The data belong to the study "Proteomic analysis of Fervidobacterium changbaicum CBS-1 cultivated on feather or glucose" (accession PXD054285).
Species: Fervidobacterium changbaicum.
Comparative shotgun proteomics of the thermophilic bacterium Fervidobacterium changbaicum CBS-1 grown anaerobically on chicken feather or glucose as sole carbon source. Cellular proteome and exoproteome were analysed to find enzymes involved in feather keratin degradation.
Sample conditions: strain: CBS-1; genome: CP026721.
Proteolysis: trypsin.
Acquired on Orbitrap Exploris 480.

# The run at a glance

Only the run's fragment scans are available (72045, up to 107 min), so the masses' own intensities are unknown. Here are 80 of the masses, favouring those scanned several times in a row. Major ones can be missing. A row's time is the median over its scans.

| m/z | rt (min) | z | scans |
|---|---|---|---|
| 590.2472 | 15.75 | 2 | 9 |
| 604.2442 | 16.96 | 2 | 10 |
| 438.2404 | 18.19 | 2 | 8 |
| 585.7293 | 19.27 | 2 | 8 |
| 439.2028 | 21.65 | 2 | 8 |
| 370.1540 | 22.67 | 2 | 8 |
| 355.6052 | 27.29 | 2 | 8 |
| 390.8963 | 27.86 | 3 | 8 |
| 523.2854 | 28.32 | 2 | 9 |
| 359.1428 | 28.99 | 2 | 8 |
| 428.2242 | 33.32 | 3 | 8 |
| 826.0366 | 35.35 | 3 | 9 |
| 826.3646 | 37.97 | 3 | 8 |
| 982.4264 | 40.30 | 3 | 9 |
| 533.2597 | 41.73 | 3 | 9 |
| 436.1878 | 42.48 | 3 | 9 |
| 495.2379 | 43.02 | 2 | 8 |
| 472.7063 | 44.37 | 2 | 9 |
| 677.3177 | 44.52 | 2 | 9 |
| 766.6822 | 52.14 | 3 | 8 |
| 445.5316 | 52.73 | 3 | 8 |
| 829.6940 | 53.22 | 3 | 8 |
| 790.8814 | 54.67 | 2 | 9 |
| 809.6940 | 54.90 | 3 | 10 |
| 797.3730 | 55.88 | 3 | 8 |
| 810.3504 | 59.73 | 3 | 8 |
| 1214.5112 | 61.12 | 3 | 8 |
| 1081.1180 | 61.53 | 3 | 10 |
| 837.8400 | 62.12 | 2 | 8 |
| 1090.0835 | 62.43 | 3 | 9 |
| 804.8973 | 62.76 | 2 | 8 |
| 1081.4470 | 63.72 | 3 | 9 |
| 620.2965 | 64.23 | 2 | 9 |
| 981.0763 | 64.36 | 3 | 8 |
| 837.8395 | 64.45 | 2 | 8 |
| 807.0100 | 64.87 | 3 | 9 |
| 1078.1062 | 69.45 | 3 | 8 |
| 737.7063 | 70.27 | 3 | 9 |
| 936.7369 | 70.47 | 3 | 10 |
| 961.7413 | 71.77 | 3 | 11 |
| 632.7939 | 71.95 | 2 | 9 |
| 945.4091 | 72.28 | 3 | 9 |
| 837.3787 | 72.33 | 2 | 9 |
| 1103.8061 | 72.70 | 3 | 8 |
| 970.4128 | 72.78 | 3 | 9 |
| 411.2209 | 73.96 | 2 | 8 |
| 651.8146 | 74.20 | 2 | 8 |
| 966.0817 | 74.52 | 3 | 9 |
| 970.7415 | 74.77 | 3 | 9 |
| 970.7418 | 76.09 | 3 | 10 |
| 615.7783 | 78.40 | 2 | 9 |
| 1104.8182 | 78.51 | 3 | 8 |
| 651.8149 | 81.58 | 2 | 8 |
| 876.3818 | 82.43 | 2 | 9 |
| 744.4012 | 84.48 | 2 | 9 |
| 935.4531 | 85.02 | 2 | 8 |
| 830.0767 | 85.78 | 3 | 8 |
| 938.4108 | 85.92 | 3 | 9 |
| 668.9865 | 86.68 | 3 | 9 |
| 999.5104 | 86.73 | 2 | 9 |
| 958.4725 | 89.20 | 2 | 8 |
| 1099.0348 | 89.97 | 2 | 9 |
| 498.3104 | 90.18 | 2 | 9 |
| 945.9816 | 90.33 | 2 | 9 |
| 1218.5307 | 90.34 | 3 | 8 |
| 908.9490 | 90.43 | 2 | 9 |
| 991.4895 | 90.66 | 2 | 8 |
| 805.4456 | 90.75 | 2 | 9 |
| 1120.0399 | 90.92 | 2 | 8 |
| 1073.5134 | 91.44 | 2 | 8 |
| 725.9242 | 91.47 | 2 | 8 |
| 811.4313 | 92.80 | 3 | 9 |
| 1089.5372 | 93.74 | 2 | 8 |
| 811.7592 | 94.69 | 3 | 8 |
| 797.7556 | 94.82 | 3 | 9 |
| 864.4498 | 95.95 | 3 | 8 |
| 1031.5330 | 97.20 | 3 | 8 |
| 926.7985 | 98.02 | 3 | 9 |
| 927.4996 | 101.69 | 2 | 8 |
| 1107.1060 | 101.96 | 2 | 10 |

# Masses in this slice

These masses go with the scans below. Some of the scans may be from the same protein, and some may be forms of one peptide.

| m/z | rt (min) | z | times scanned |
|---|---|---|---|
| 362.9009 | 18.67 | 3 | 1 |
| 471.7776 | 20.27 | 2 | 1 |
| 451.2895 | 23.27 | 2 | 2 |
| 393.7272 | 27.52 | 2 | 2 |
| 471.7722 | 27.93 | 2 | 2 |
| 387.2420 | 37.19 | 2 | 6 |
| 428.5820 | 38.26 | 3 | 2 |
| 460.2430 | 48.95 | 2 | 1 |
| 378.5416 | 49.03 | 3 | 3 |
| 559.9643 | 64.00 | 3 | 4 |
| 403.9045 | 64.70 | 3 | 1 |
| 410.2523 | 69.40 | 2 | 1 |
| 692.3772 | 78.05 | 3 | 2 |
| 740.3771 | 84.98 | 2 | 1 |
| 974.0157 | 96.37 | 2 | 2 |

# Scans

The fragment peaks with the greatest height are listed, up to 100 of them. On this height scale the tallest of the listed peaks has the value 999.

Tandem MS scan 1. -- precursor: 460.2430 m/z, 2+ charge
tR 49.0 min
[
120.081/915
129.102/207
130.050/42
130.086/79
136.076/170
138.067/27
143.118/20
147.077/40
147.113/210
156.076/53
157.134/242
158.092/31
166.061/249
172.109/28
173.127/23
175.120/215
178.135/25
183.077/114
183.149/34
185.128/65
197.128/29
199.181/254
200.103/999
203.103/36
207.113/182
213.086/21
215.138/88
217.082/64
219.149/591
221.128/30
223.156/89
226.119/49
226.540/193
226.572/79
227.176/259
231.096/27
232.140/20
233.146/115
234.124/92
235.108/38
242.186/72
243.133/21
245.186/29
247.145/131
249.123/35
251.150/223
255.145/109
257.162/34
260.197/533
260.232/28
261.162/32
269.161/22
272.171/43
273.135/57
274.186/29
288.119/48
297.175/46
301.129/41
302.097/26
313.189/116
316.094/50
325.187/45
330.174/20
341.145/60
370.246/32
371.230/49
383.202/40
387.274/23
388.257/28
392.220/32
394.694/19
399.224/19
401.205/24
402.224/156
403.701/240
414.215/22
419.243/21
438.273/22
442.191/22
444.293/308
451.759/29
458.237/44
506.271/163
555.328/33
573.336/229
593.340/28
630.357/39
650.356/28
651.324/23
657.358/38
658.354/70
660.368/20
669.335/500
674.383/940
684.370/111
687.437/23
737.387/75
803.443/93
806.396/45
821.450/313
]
ID: IHYSFPR (0.99)
From: DUF3798 domain-containing protein (CBS1_05965, A0ABX5QSL4)
Peak labels: 120.08 immonium F; 669.34 y(5); 403.70 y(6)^2; 251.15 b(2); 175.12 y(1); 136.08 immonium Y; 506.27 y(4); 255.15 y(2)-17; 223.16 a(2); 806.40 y(6); 272.17 y(2); 158.09 y(1)-17; 651.32 y(5)-18; 414.22 b(3); 419.24 y(3); 394.69 y(6)-18^2

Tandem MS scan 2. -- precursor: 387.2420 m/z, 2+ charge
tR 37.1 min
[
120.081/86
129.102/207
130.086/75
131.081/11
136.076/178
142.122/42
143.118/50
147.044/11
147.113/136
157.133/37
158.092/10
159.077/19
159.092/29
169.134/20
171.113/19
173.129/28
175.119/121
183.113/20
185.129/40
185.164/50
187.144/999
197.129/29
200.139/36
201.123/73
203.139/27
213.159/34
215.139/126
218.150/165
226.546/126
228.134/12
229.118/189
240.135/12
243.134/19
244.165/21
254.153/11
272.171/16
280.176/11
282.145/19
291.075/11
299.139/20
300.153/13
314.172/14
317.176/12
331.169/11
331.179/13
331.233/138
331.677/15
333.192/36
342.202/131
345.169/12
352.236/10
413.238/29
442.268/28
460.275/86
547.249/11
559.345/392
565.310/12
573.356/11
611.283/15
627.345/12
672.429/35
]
ID: TIVELAK (0.98)
From: DUF3798 domain-containing protein (CBS1_05965, A0ABX5QSL4)
Peak labels: 187.14 a(2); 559.35 y(5); 129.10 y(1)-18; 229.12 int. VE; 218.15 y(2); 331.23 y(3); 147.11 y(1); 342.20 int. IVE; 215.14 b(2); 460.28 y(4); 130.09 y(1)-17; 201.12 y(2)-17; 185.16 int. IV-28; 185.13 int. LA; 157.13 int. LA-28; 200.14 y(2)-18; 672.43 y(6); 213.16 int. IV; 413.24 int. VELA; 197.13 b(2)-18; 442.27 y(4)-18; 243.13 int. EL; 314.17 int. ELA; 280.18 y(5)^2

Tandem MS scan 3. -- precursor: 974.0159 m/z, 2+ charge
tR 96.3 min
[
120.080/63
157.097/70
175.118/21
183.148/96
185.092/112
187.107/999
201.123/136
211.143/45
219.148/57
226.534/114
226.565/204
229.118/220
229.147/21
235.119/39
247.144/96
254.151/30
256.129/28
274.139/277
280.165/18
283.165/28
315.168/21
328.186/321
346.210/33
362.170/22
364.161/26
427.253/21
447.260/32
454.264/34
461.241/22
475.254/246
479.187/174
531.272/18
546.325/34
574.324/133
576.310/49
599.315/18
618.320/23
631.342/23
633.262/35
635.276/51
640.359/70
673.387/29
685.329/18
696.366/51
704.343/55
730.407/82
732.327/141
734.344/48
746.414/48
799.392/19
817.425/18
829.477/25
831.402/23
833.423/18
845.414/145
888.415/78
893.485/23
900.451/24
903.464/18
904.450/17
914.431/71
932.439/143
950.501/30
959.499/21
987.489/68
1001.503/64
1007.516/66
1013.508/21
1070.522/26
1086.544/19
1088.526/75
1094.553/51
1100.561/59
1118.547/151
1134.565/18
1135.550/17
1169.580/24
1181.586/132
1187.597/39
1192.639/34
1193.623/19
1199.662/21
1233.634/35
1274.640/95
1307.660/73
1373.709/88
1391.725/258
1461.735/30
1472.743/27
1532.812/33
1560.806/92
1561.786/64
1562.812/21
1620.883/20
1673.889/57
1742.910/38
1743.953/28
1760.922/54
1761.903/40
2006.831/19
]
ID: DIVFVVGVPHEDPGVISPA (0.99)
From: DUF3798 domain-containing protein (CBS1_05965, A0ABX5QSL4)
Peak labels: 187.11 y(2); 328.19 b(3); 274.14 y(3); 475.25 b(4); 229.12 b(2); 479.19 int. PHED; 1118.55 y(11); 201.12 a(2); 574.32 b(5); 185.09 int. SP; 247.14 int. VF; 1274.64 y(13); 1560.81 b(15); 1373.71 y(14); 730.41 b(7); 1307.66 b(12); 640.36 y(7); 157.10 int. VG; 120.08 immonium F; 219.15 int. VF-28; 1673.89 b(16); 1760.92 b(17); 235.12 int. PH; 1742.91 b(17)-18; 633.26 int. PHEDPG; 454.26 int. PGVIS; 546.33 a(5); 1192.64 b(11); 346.21 int. VFV; 1532.81 a(15); 447.26 a(4); 254.15 int. GVP; 1461.74 b(14); 673.39 b(6); 256.13 y(3)-18; 364.16 int. PHE; 829.48 b(8)

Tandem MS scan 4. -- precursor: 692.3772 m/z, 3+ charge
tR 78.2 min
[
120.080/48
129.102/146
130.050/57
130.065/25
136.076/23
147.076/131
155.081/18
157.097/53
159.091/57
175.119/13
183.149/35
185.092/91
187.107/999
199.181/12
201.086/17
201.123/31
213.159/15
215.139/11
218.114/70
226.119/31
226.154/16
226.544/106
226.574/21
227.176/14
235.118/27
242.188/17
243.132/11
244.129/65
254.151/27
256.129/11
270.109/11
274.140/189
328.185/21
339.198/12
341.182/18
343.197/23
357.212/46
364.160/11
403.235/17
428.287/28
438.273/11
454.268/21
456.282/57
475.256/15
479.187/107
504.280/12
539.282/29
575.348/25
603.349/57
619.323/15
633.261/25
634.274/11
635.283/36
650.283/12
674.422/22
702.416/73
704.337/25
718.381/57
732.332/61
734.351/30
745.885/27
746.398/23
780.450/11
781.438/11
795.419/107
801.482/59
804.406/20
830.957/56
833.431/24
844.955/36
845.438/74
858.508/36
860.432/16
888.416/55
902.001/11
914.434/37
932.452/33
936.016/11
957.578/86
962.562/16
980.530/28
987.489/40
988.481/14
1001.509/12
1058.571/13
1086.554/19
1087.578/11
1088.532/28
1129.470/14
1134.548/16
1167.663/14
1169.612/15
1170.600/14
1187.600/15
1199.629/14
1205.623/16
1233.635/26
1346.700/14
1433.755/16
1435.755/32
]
Against scan 3, the neutral mass is about 128.09 Da heavier. Shared peaks include that scan's y(2) and y(3). Moved by the same mass: scan 3's b(2) to 357.21 (b(3) here), b(3) to 456.28 (b(4) here), b(4) to 603.35 (b(5) here), b(5) to 702.42 (b(6) here), b(6) to 801.48 (b(7) here).
ID: KDIVFVVGVPHEDPGVISPA (0.99)
From: DUF3798 domain-containing protein (CBS1_05965, A0ABX5QSL4)
Peak labels: 187.11 y(2); 274.14 y(3); 129.10 int. VG-28; 795.42 b(15)^2; 479.19 int. PHED; 185.09 int. SP; 957.58 b(9); 702.42 b(6); 244.13 b(2); 801.48 b(7); 718.38 b(13)^2; 456.28 b(4); 603.35 b(5); 157.10 int. VG; 120.08 immonium F; 357.21 b(3); 858.51 b(8); 844.96 b(16)^2; 1435.76 b(13); 226.12 b(2)-18; 201.12 int. IS; 428.29 a(4); 254.15 int. GVP; 235.12 int. PH; 633.26 int. PHEDPG; 343.20 b(6)-17^2; 674.42 a(6); 328.19 int. DIV; 454.27 int. PGVIS; 155.08 int. PG; 403.24 int. FVVG; 475.26 int. DIVF; 213.16 int. IV; 339.20 b(3)-18; 270.11 int. DPG; 256.13 y(3)-18; 364.16 int. PHE; 438.27 b(4)-18

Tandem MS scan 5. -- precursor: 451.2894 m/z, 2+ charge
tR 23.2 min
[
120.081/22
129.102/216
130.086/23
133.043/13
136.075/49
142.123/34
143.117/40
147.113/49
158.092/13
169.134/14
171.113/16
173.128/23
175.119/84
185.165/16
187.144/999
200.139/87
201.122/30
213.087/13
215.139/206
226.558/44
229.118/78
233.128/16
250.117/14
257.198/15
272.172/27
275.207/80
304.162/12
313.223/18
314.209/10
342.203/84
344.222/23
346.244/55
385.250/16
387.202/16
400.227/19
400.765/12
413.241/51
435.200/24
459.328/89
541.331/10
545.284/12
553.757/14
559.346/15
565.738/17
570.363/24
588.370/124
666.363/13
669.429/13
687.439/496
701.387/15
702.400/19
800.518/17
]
Compared with scan 2, this peptide measures about 128.09 Da heavier. The peaks in common include scan 2's b(2) and y(1). Shifted by that mass, divided by the ion's charge: scan 2's y(2) to 346.24 (y(3) here), y(3) to 459.33 (y(4) here), y(4) to 588.37 (y(5) here), y(5) to 687.44 (y(6) here), y(5)^2 to 344.22 (y(6)^2 here).
ID: TIVELAKK (0.99)
From: DUF3798 domain-containing protein (CBS1_05965, A0ABX5QSL4)
Peak labels: 187.14 a(2); 687.44 y(6); 129.10 y(1)-18; 215.14 b(2); 588.37 y(5); 459.33 y(4); 200.14 int. AK; 342.20 int. IVE; 275.21 y(2); 229.12 int. VE; 346.24 y(3); 413.24 int. VELA; 147.11 y(1); 201.12 int. VE-28; 570.36 y(5)-18; 130.09 y(1)-17; 344.22 y(6)^2; 313.22 int. LAK; 800.52 y(7); 257.20 y(2)-18; 669.43 y(6)-18; 400.77 y(7)^2; 314.21 b(3)

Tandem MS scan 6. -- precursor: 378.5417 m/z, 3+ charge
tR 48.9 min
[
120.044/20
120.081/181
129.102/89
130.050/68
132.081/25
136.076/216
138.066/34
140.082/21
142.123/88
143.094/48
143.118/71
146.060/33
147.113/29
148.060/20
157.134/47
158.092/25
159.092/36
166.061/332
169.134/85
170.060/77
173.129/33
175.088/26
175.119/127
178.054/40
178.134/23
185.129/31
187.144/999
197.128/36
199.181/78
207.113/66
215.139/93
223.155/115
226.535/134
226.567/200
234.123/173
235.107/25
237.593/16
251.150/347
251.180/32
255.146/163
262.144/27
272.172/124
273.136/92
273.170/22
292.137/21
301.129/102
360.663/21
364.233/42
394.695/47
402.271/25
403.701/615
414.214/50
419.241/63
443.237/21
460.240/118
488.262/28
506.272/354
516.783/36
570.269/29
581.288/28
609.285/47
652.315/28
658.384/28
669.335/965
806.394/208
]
Relative to scan 1, this peptide measures about 214.13 Da heavier. Recurring here: that scan's y(1), y(2), y(3), y(4), y(5), y(6) and y(6)^2.
ID: TIIHYSFPR (0.99)
From: DUF3798 domain-containing protein (CBS1_05965, A0ABX5QSL4)
Peak labels: 187.14 a(2); 669.34 y(5); 403.70 y(6)^2; 506.27 y(4); 251.15 int. IH; 136.08 immonium Y; 806.39 y(6); 120.08 immonium F; 255.15 y(2)-17; 175.12 y(1); 272.17 y(2); 460.24 y(7)^2; 223.16 int. IH-28; 301.13 int. HY; 215.14 b(2); 273.14 int. HY-28; 207.11 int. SF-28; 419.24 y(3); 414.21 int. IHY; 394.70 y(6)-18^2; 364.23 int. IIH; 516.78 y(8)^2; 197.13 b(2)-18; 488.26 y(4)-18; 235.11 int. SF; 158.09 y(1)-17

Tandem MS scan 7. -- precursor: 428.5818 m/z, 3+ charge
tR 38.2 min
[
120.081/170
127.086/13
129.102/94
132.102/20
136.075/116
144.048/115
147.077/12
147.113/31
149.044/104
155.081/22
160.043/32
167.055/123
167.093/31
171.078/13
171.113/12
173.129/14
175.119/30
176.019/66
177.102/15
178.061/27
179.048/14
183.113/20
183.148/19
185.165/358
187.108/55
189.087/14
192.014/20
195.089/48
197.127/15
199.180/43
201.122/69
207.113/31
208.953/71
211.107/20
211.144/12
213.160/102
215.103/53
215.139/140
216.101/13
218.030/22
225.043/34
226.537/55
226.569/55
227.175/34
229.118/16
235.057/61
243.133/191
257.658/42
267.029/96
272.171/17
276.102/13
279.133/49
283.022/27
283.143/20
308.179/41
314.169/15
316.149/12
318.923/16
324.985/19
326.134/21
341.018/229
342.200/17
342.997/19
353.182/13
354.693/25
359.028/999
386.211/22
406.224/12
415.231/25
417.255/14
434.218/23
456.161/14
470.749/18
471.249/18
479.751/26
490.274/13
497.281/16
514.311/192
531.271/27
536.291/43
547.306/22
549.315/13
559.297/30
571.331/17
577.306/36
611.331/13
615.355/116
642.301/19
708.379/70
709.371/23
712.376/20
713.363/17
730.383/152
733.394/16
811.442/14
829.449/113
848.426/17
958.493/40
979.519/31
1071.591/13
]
ID: VILEVDTPGRGK (0.99)
From: DUF3798 domain-containing protein (CBS1_05965, A0ABX5QSL4)
Peak labels: 185.17 a(2); 514.31 y(5); 730.38 y(7); 615.36 y(6); 829.45 y(8); 213.16 b(2); 129.10 y(1)-18; 187.11 y(2)-17; 536.29 y(10)^2; 257.66 y(5)^2; 308.18 y(6)^2; 958.49 y(9); 147.11 y(1); 479.75 y(9)^2; 415.23 y(8)^2; 712.38 y(7)-18; 471.25 y(9)-18^2 13C; 470.75 y(9)-18^2; 342.20 int. LEV; 713.36 y(7)-17; 497.28 y(5)-17; 417.26 y(4); 811.44 y(8)-18; 406.22 y(8)-18^2; 316.15 int. VDT

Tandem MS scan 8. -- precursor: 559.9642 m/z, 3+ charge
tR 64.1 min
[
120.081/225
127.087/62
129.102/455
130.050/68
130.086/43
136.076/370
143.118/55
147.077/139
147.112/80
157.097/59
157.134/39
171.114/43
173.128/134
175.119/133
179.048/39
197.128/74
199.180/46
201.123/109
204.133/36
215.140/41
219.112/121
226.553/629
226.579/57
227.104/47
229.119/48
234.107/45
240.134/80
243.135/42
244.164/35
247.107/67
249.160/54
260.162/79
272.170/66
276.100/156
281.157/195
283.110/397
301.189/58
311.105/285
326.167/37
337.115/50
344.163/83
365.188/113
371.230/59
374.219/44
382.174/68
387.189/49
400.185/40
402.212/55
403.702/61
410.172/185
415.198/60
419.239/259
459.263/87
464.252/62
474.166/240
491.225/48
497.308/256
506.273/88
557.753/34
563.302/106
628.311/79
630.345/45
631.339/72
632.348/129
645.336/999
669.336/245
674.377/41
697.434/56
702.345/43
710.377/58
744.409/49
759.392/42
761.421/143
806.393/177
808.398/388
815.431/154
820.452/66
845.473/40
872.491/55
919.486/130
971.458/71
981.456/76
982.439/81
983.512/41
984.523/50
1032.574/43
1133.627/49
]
Relative to scan 6, this peptide measures about 544.27 Da heavier. Shared peaks include that scan's y(1), y(2), y(3), y(4), y(5), y(6) and y(6)^2.
ID: KMGVETIIHYSFPR (0.99)
From: DUF3798 domain-containing protein (CBS1_05965, A0ABX5QSL4)
Peak labels: 136.08 immonium Y; 419.24 y(3); 669.34 y(5); 120.08 immonium F; 806.39 y(6); 175.12 y(1); 919.49 y(7); 506.27 y(4); 628.31 b(6)-18; 272.17 y(2); 403.70 y(6)^2; 872.49 b(8); 402.21 y(3)-17; 387.19 int. GVET; 1133.63 y(9); 1032.57 y(8); 326.17 y(5)-18^2
Apparently also in the isolation window: IKEIMEAVSIPVM(ox)AK, 3+, precursor 558.98. Ions: 147.11 y(1); 365.19 y(3); 371.23 b(3); 464.25 y(4); 761.42 y(7); 815.43 b(7)

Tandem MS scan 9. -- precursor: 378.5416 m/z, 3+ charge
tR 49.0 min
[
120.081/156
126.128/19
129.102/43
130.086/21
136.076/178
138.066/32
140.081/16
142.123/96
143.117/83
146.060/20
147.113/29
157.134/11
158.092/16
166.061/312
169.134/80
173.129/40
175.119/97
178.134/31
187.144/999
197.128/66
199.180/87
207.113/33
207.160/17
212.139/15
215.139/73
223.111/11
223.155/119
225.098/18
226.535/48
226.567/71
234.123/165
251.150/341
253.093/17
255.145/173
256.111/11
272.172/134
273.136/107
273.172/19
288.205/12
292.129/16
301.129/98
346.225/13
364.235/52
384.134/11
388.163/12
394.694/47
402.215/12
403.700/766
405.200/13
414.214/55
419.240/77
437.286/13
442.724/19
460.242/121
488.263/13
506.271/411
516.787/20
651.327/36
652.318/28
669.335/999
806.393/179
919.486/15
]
The same precursor as scan 6 and at about the same time. Recurring here: scan 6's y(2), y(3), y(4), y(5), y(6), y(6)^2, y(7)^2 and y(8)^2.
ID: TIIHYSFPR (0.99)
From: DUF3798 domain-containing protein (CBS1_05965, A0ABX5QSL4)
Peak labels: 187.14 a(2); 669.34 y(5); 403.70 y(6)^2; 506.27 y(4); 251.15 int. IH; 806.39 y(6); 136.08 immonium Y; 255.15 y(2)-17; 120.08 immonium F; 272.17 y(2); 460.24 y(7)^2; 223.16 int. IH-28; 273.14 int. HY-28; 301.13 int. HY; 175.12 y(1); 419.24 y(3); 215.14 b(2); 197.13 b(2)-18; 414.21 int. IHY; 364.24 int. IIH; 394.69 y(6)-18^2; 651.33 y(5)-18; 516.79 y(8)^2; 158.09 y(1)-17; 919.49 y(7); 488.26 y(4)-18; 402.22 y(3)-17; 388.16 int. HYS

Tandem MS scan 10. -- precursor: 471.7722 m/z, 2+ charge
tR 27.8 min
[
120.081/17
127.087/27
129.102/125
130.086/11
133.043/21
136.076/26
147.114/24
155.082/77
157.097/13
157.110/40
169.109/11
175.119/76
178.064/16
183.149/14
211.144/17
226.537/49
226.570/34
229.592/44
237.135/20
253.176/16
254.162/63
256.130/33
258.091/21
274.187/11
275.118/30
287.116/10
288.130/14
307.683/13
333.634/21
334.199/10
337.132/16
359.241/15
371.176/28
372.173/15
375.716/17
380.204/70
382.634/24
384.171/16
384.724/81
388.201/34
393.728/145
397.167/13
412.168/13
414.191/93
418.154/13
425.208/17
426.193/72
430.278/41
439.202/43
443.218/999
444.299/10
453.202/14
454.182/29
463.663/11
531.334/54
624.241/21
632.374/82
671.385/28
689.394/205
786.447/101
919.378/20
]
ID: GVPGTTAAIR (0.99)
From: DUF3798 domain-containing protein (CBS1_05965, A0ABX5QSL4)
Peak labels: 689.39 y(7); 393.73 y(8)^2; 129.10 a(2); 786.45 y(8); 632.37 y(6); 384.72 y(8)-18^2; 175.12 y(1); 430.28 y(4); 157.11 y(1)-18; 256.13 int. PGT; 671.39 y(7)-18; 359.24 y(3); 307.68 y(6)-18^2; 157.10 b(2)

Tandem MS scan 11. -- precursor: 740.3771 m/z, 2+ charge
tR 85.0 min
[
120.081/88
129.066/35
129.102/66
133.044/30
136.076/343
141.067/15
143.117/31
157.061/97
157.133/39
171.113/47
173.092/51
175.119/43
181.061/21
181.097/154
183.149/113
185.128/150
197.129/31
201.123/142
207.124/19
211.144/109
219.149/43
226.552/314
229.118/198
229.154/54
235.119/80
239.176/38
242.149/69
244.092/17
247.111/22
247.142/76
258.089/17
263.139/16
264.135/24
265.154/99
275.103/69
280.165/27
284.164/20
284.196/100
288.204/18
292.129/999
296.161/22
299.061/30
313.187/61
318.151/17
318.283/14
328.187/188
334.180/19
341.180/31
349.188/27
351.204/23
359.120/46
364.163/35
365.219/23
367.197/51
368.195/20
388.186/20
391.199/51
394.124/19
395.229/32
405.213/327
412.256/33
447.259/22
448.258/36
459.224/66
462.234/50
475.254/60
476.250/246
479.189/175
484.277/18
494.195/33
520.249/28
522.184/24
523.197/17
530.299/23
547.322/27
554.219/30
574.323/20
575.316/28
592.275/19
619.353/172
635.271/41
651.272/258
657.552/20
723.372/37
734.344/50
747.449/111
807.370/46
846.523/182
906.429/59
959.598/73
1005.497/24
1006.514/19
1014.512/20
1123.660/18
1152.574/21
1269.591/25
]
Against scan 3, this peptide measures about 467.28 Da lighter. The peaks in common include that scan's b(2), b(3), b(4) and b(5). Moved by the same mass: that scan's y(11) to 651.27 (y(6) here), y(13) to 807.37 (y(8) here), y(14) to 906.43 (y(9) here).
ID: DIVFVVGVPHEDPG (0.99)
From: DUF3798 domain-containing protein (CBS1_05965, A0ABX5QSL4)
Peak labels: 651.27 y(6); 229.12 b(2); 328.19 b(3); 201.12 a(2); 120.08 immonium F; 475.25 b(4); 906.43 y(9); 173.09 y(2); 807.37 y(8); 554.22 y(5); 1005.50 y(10); 447.26 a(4); 1152.57 y(11); 574.32 b(5)

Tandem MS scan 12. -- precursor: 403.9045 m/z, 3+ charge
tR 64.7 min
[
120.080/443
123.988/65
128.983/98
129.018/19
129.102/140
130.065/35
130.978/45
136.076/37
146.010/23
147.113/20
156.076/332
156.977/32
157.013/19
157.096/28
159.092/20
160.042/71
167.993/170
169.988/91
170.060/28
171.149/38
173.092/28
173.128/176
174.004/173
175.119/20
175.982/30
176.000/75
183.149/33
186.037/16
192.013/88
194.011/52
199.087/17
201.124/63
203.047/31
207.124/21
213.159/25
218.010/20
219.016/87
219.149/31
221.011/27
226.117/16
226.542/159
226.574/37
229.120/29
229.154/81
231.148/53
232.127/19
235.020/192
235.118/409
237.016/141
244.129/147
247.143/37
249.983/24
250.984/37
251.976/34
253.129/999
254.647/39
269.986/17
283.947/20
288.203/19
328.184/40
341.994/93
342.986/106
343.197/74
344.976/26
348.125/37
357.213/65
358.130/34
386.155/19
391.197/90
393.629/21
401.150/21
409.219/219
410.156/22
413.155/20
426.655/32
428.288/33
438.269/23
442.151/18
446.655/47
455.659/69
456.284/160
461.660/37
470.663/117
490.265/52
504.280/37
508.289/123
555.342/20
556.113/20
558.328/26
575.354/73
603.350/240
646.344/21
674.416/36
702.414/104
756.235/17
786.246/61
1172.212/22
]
Against scan 4, this peptide measures about 865.42 Da lighter. Shared peaks include that scan's b(2), b(3), b(4), b(5) and b(6).
ID: KDIVFVVGVPH (0.99)
From: DUF3798 domain-containing protein (CBS1_05965, A0ABX5QSL4)
Peak labels: 253.13 y(2); 120.08 immonium F; 235.12 y(2)-18; 156.08 y(1); 603.35 b(5); 409.22 y(4); 456.28 b(4); 244.13 b(2); 508.29 y(5); 702.41 b(6); 343.20 b(6)-17^2; 575.35 a(5); 357.21 b(3); 328.18 int. DIV; 254.65 y(5)^2; 428.29 a(4); 438.27 b(4)-18; 226.12 b(2)-18

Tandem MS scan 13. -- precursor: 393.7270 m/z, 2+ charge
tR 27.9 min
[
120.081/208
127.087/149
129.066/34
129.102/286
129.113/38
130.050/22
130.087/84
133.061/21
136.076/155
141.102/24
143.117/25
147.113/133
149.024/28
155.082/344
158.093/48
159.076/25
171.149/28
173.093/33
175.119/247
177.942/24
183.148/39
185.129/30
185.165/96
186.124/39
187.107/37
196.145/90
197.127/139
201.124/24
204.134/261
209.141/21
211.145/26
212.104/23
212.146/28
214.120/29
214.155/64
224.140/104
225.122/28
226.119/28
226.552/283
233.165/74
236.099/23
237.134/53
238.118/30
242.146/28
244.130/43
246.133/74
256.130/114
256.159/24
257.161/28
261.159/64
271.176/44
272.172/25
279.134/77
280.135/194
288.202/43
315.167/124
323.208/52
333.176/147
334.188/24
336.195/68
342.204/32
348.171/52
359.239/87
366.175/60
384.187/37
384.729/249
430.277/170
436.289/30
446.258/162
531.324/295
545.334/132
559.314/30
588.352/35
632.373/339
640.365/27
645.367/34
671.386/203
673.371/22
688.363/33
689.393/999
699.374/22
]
Compared with scan 10, the neutral mass is about 156.09 Da lighter. Shared peaks include that scan's y(1), y(3), y(4), y(6) and y(7).
ID: PGTTAAIR (0.99)
From: DUF3798 domain-containing protein (CBS1_05965, A0ABX5QSL4)
Peak labels: 689.39 y(7); 155.08 b(2); 632.37 y(6); 531.32 y(5); 175.12 y(1); 671.39 y(7)-18; 430.28 y(4); 127.09 a(2); 256.13 b(3); 359.24 y(3); 336.20 y(7)-18^2; 158.09 y(1)-17; 271.18 y(2)-17; 244.13 int. TAA; 288.20 y(2); 129.11 immonium R; 173.09 int. TA; 185.13 int. AI; 238.12 b(3)-18; 226.12 int. TAA-18; 257.16 y(5)-18^2; 159.08 int. GT

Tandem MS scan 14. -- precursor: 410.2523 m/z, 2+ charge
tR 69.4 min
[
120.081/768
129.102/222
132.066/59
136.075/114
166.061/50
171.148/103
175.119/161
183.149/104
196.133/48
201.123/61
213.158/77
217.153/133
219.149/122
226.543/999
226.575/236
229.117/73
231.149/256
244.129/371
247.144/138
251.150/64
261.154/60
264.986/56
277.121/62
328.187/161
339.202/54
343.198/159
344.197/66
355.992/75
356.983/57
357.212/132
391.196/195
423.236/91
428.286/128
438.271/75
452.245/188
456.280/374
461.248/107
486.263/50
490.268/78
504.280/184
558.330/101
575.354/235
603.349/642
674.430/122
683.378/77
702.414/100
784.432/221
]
Compared with scan 12, this peptide measures about 390.20 Da lighter. The peaks in common include scan 12's b(2), b(3), b(4), b(5) and b(6).
ID: KDIVFVV (0.95)
From: DUF3798 domain-containing protein (CBS1_05965, A0ABX5QSL4)
Peak labels: 120.08 immonium F; 603.35 b(5); 456.28 b(4); 244.13 b(2); 575.35 a(5); 328.19 int. DIV; 343.20 b(6)-17^2; 217.15 y(2); 357.21 b(3); 428.29 a(4); 702.41 b(6); 438.27 b(4)-18; 339.20 b(3)-18

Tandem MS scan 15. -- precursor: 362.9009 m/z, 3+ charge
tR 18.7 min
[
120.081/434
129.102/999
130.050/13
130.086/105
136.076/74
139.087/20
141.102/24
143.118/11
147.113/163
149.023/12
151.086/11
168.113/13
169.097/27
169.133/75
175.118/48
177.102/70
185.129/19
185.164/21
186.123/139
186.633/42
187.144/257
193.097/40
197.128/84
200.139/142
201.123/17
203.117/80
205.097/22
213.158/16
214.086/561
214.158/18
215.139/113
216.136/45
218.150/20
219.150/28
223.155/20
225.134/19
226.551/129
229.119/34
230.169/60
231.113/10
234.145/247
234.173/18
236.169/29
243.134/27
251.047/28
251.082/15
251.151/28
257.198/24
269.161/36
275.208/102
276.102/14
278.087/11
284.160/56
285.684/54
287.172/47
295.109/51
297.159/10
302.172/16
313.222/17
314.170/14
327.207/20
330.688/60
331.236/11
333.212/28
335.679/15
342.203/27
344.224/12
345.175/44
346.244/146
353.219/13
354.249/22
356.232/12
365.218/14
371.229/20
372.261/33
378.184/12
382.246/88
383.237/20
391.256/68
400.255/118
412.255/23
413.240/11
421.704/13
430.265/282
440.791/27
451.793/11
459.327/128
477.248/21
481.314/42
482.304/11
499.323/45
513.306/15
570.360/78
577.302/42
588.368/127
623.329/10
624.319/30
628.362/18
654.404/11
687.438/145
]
Against scan 5, this peptide measures about 185.12 Da heavier. The peaks in common include scan 5's y(1), y(2), y(3), y(4), y(5), y(6) and y(6)^2. Shifted by that mass: scan 5's b(2) to 400.26 (b(4) here), b(3) to 499.32 (b(5) here).
ID: GKTIVELAKK (0.99)
From: DUF3798 domain-containing protein (CBS1_05965, A0ABX5QSL4)
Peak labels: 129.10 y(1)-18; 147.11 y(1); 346.24 y(3); 687.44 y(6); 186.12 b(2); 459.33 y(4); 588.37 y(5); 400.26 b(4); 130.09 y(1)-17; 275.21 y(2); 382.25 b(4)-18; 570.36 y(5)-18; 230.17 y(4)^2; 285.68 y(5)-18^2; 287.17 b(3); 499.32 b(5); 481.31 b(5)-18; 269.16 b(3)-18; 372.26 a(4); 342.20 int. IVE; 169.10 b(2)-17; 257.20 y(2)-18; 371.23 b(7)^2; 628.36 b(6); 313.22 int. LAK; 314.17 int. ELA; 168.11 b(2)-18; 344.22 y(6)^2; 413.24 int. VELA

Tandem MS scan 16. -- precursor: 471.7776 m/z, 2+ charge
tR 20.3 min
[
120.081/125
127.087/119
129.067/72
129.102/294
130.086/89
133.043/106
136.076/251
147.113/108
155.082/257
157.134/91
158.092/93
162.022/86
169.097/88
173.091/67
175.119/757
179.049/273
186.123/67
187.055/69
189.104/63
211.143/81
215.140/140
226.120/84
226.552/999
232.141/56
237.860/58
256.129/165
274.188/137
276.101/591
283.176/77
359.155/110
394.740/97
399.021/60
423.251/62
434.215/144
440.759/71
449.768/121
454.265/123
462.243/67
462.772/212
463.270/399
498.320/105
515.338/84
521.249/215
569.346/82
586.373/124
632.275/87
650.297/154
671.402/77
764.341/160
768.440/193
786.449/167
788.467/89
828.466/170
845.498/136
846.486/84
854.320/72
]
Compared with scan 13, the neutral mass is about 156.10 Da heavier. The peaks in common include scan 13's b(2), b(3) and y(1). Moved by the same mass: that scan's y(3) to 515.34 (y(4) here), y(4) to 586.37 (y(5) here), y(6) to 788.47 (y(7) here), y(7) to 845.50 (y(8) here).
ID: PGTTAAIRR (0.99)
From: DUF3798 domain-containing protein (CBS1_05965, A0ABX5QSL4)
Peak labels: 175.12 y(1); 463.27 p-17^2; 155.08 b(2); 462.77 p-18^2; 768.44 b(8); 828.47 y(8)-17; 256.13 b(3); 845.50 y(8); 586.37 y(5); 127.09 a(2); 498.32 y(4)-17; 394.74 y(7)^2; 158.09 y(1)-17; 788.47 y(7); 515.34 y(4); 569.35 y(5)-17; 423.25 y(8)^2

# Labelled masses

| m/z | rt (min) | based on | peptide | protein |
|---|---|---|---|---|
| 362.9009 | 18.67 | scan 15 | GKTIVELAKK | DUF3798 domain-containing protein (A0ABX5QSL4) |
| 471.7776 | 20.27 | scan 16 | PGTTAAIRR | DUF3798 domain-containing protein (A0ABX5QSL4) |
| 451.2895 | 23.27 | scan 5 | TIVELAKK | DUF3798 domain-containing protein (A0ABX5QSL4) |
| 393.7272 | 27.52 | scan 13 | PGTTAAIR | DUF3798 domain-containing protein (A0ABX5QSL4) |
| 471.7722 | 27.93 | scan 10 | GVPGTTAAIR | DUF3798 domain-containing protein (A0ABX5QSL4) |
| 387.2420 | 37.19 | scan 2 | TIVELAK | DUF3798 domain-containing protein (A0ABX5QSL4) |
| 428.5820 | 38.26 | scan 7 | VILEVDTPGRGK | DUF3798 domain-containing protein (A0ABX5QSL4) |
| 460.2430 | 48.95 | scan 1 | IHYSFPR | DUF3798 domain-containing protein (A0ABX5QSL4) |
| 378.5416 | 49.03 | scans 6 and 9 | TIIHYSFPR | DUF3798 domain-containing protein (A0ABX5QSL4) |
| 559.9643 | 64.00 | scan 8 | KMGVETIIHYSFPR | DUF3798 domain-containing protein (A0ABX5QSL4) |
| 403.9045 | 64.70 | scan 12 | KDIVFVVGVPH | DUF3798 domain-containing protein (A0ABX5QSL4) |
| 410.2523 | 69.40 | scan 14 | KDIVFVV | DUF3798 domain-containing protein (A0ABX5QSL4) |
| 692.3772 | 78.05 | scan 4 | KDIVFVVGVPHEDPGVISPA | DUF3798 domain-containing protein (A0ABX5QSL4) |
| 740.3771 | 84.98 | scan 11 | DIVFVVGVPHEDPG | DUF3798 domain-containing protein (A0ABX5QSL4) |
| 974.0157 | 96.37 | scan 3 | DIVFVVGVPHEDPGVISPA | DUF3798 domain-containing protein (A0ABX5QSL4) |

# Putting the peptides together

- Scans 1, 2, 3, 4, 5, 6, 7, 8, 9, 10, 11, 12, 13, 14, 15 and 16: 15 peptides of DUF3798 domain-containing protein (CBS1_05965, A0ABX5QSL4). These scans cover residues 90-100, 106-125 and 128-160 of its 371 residues.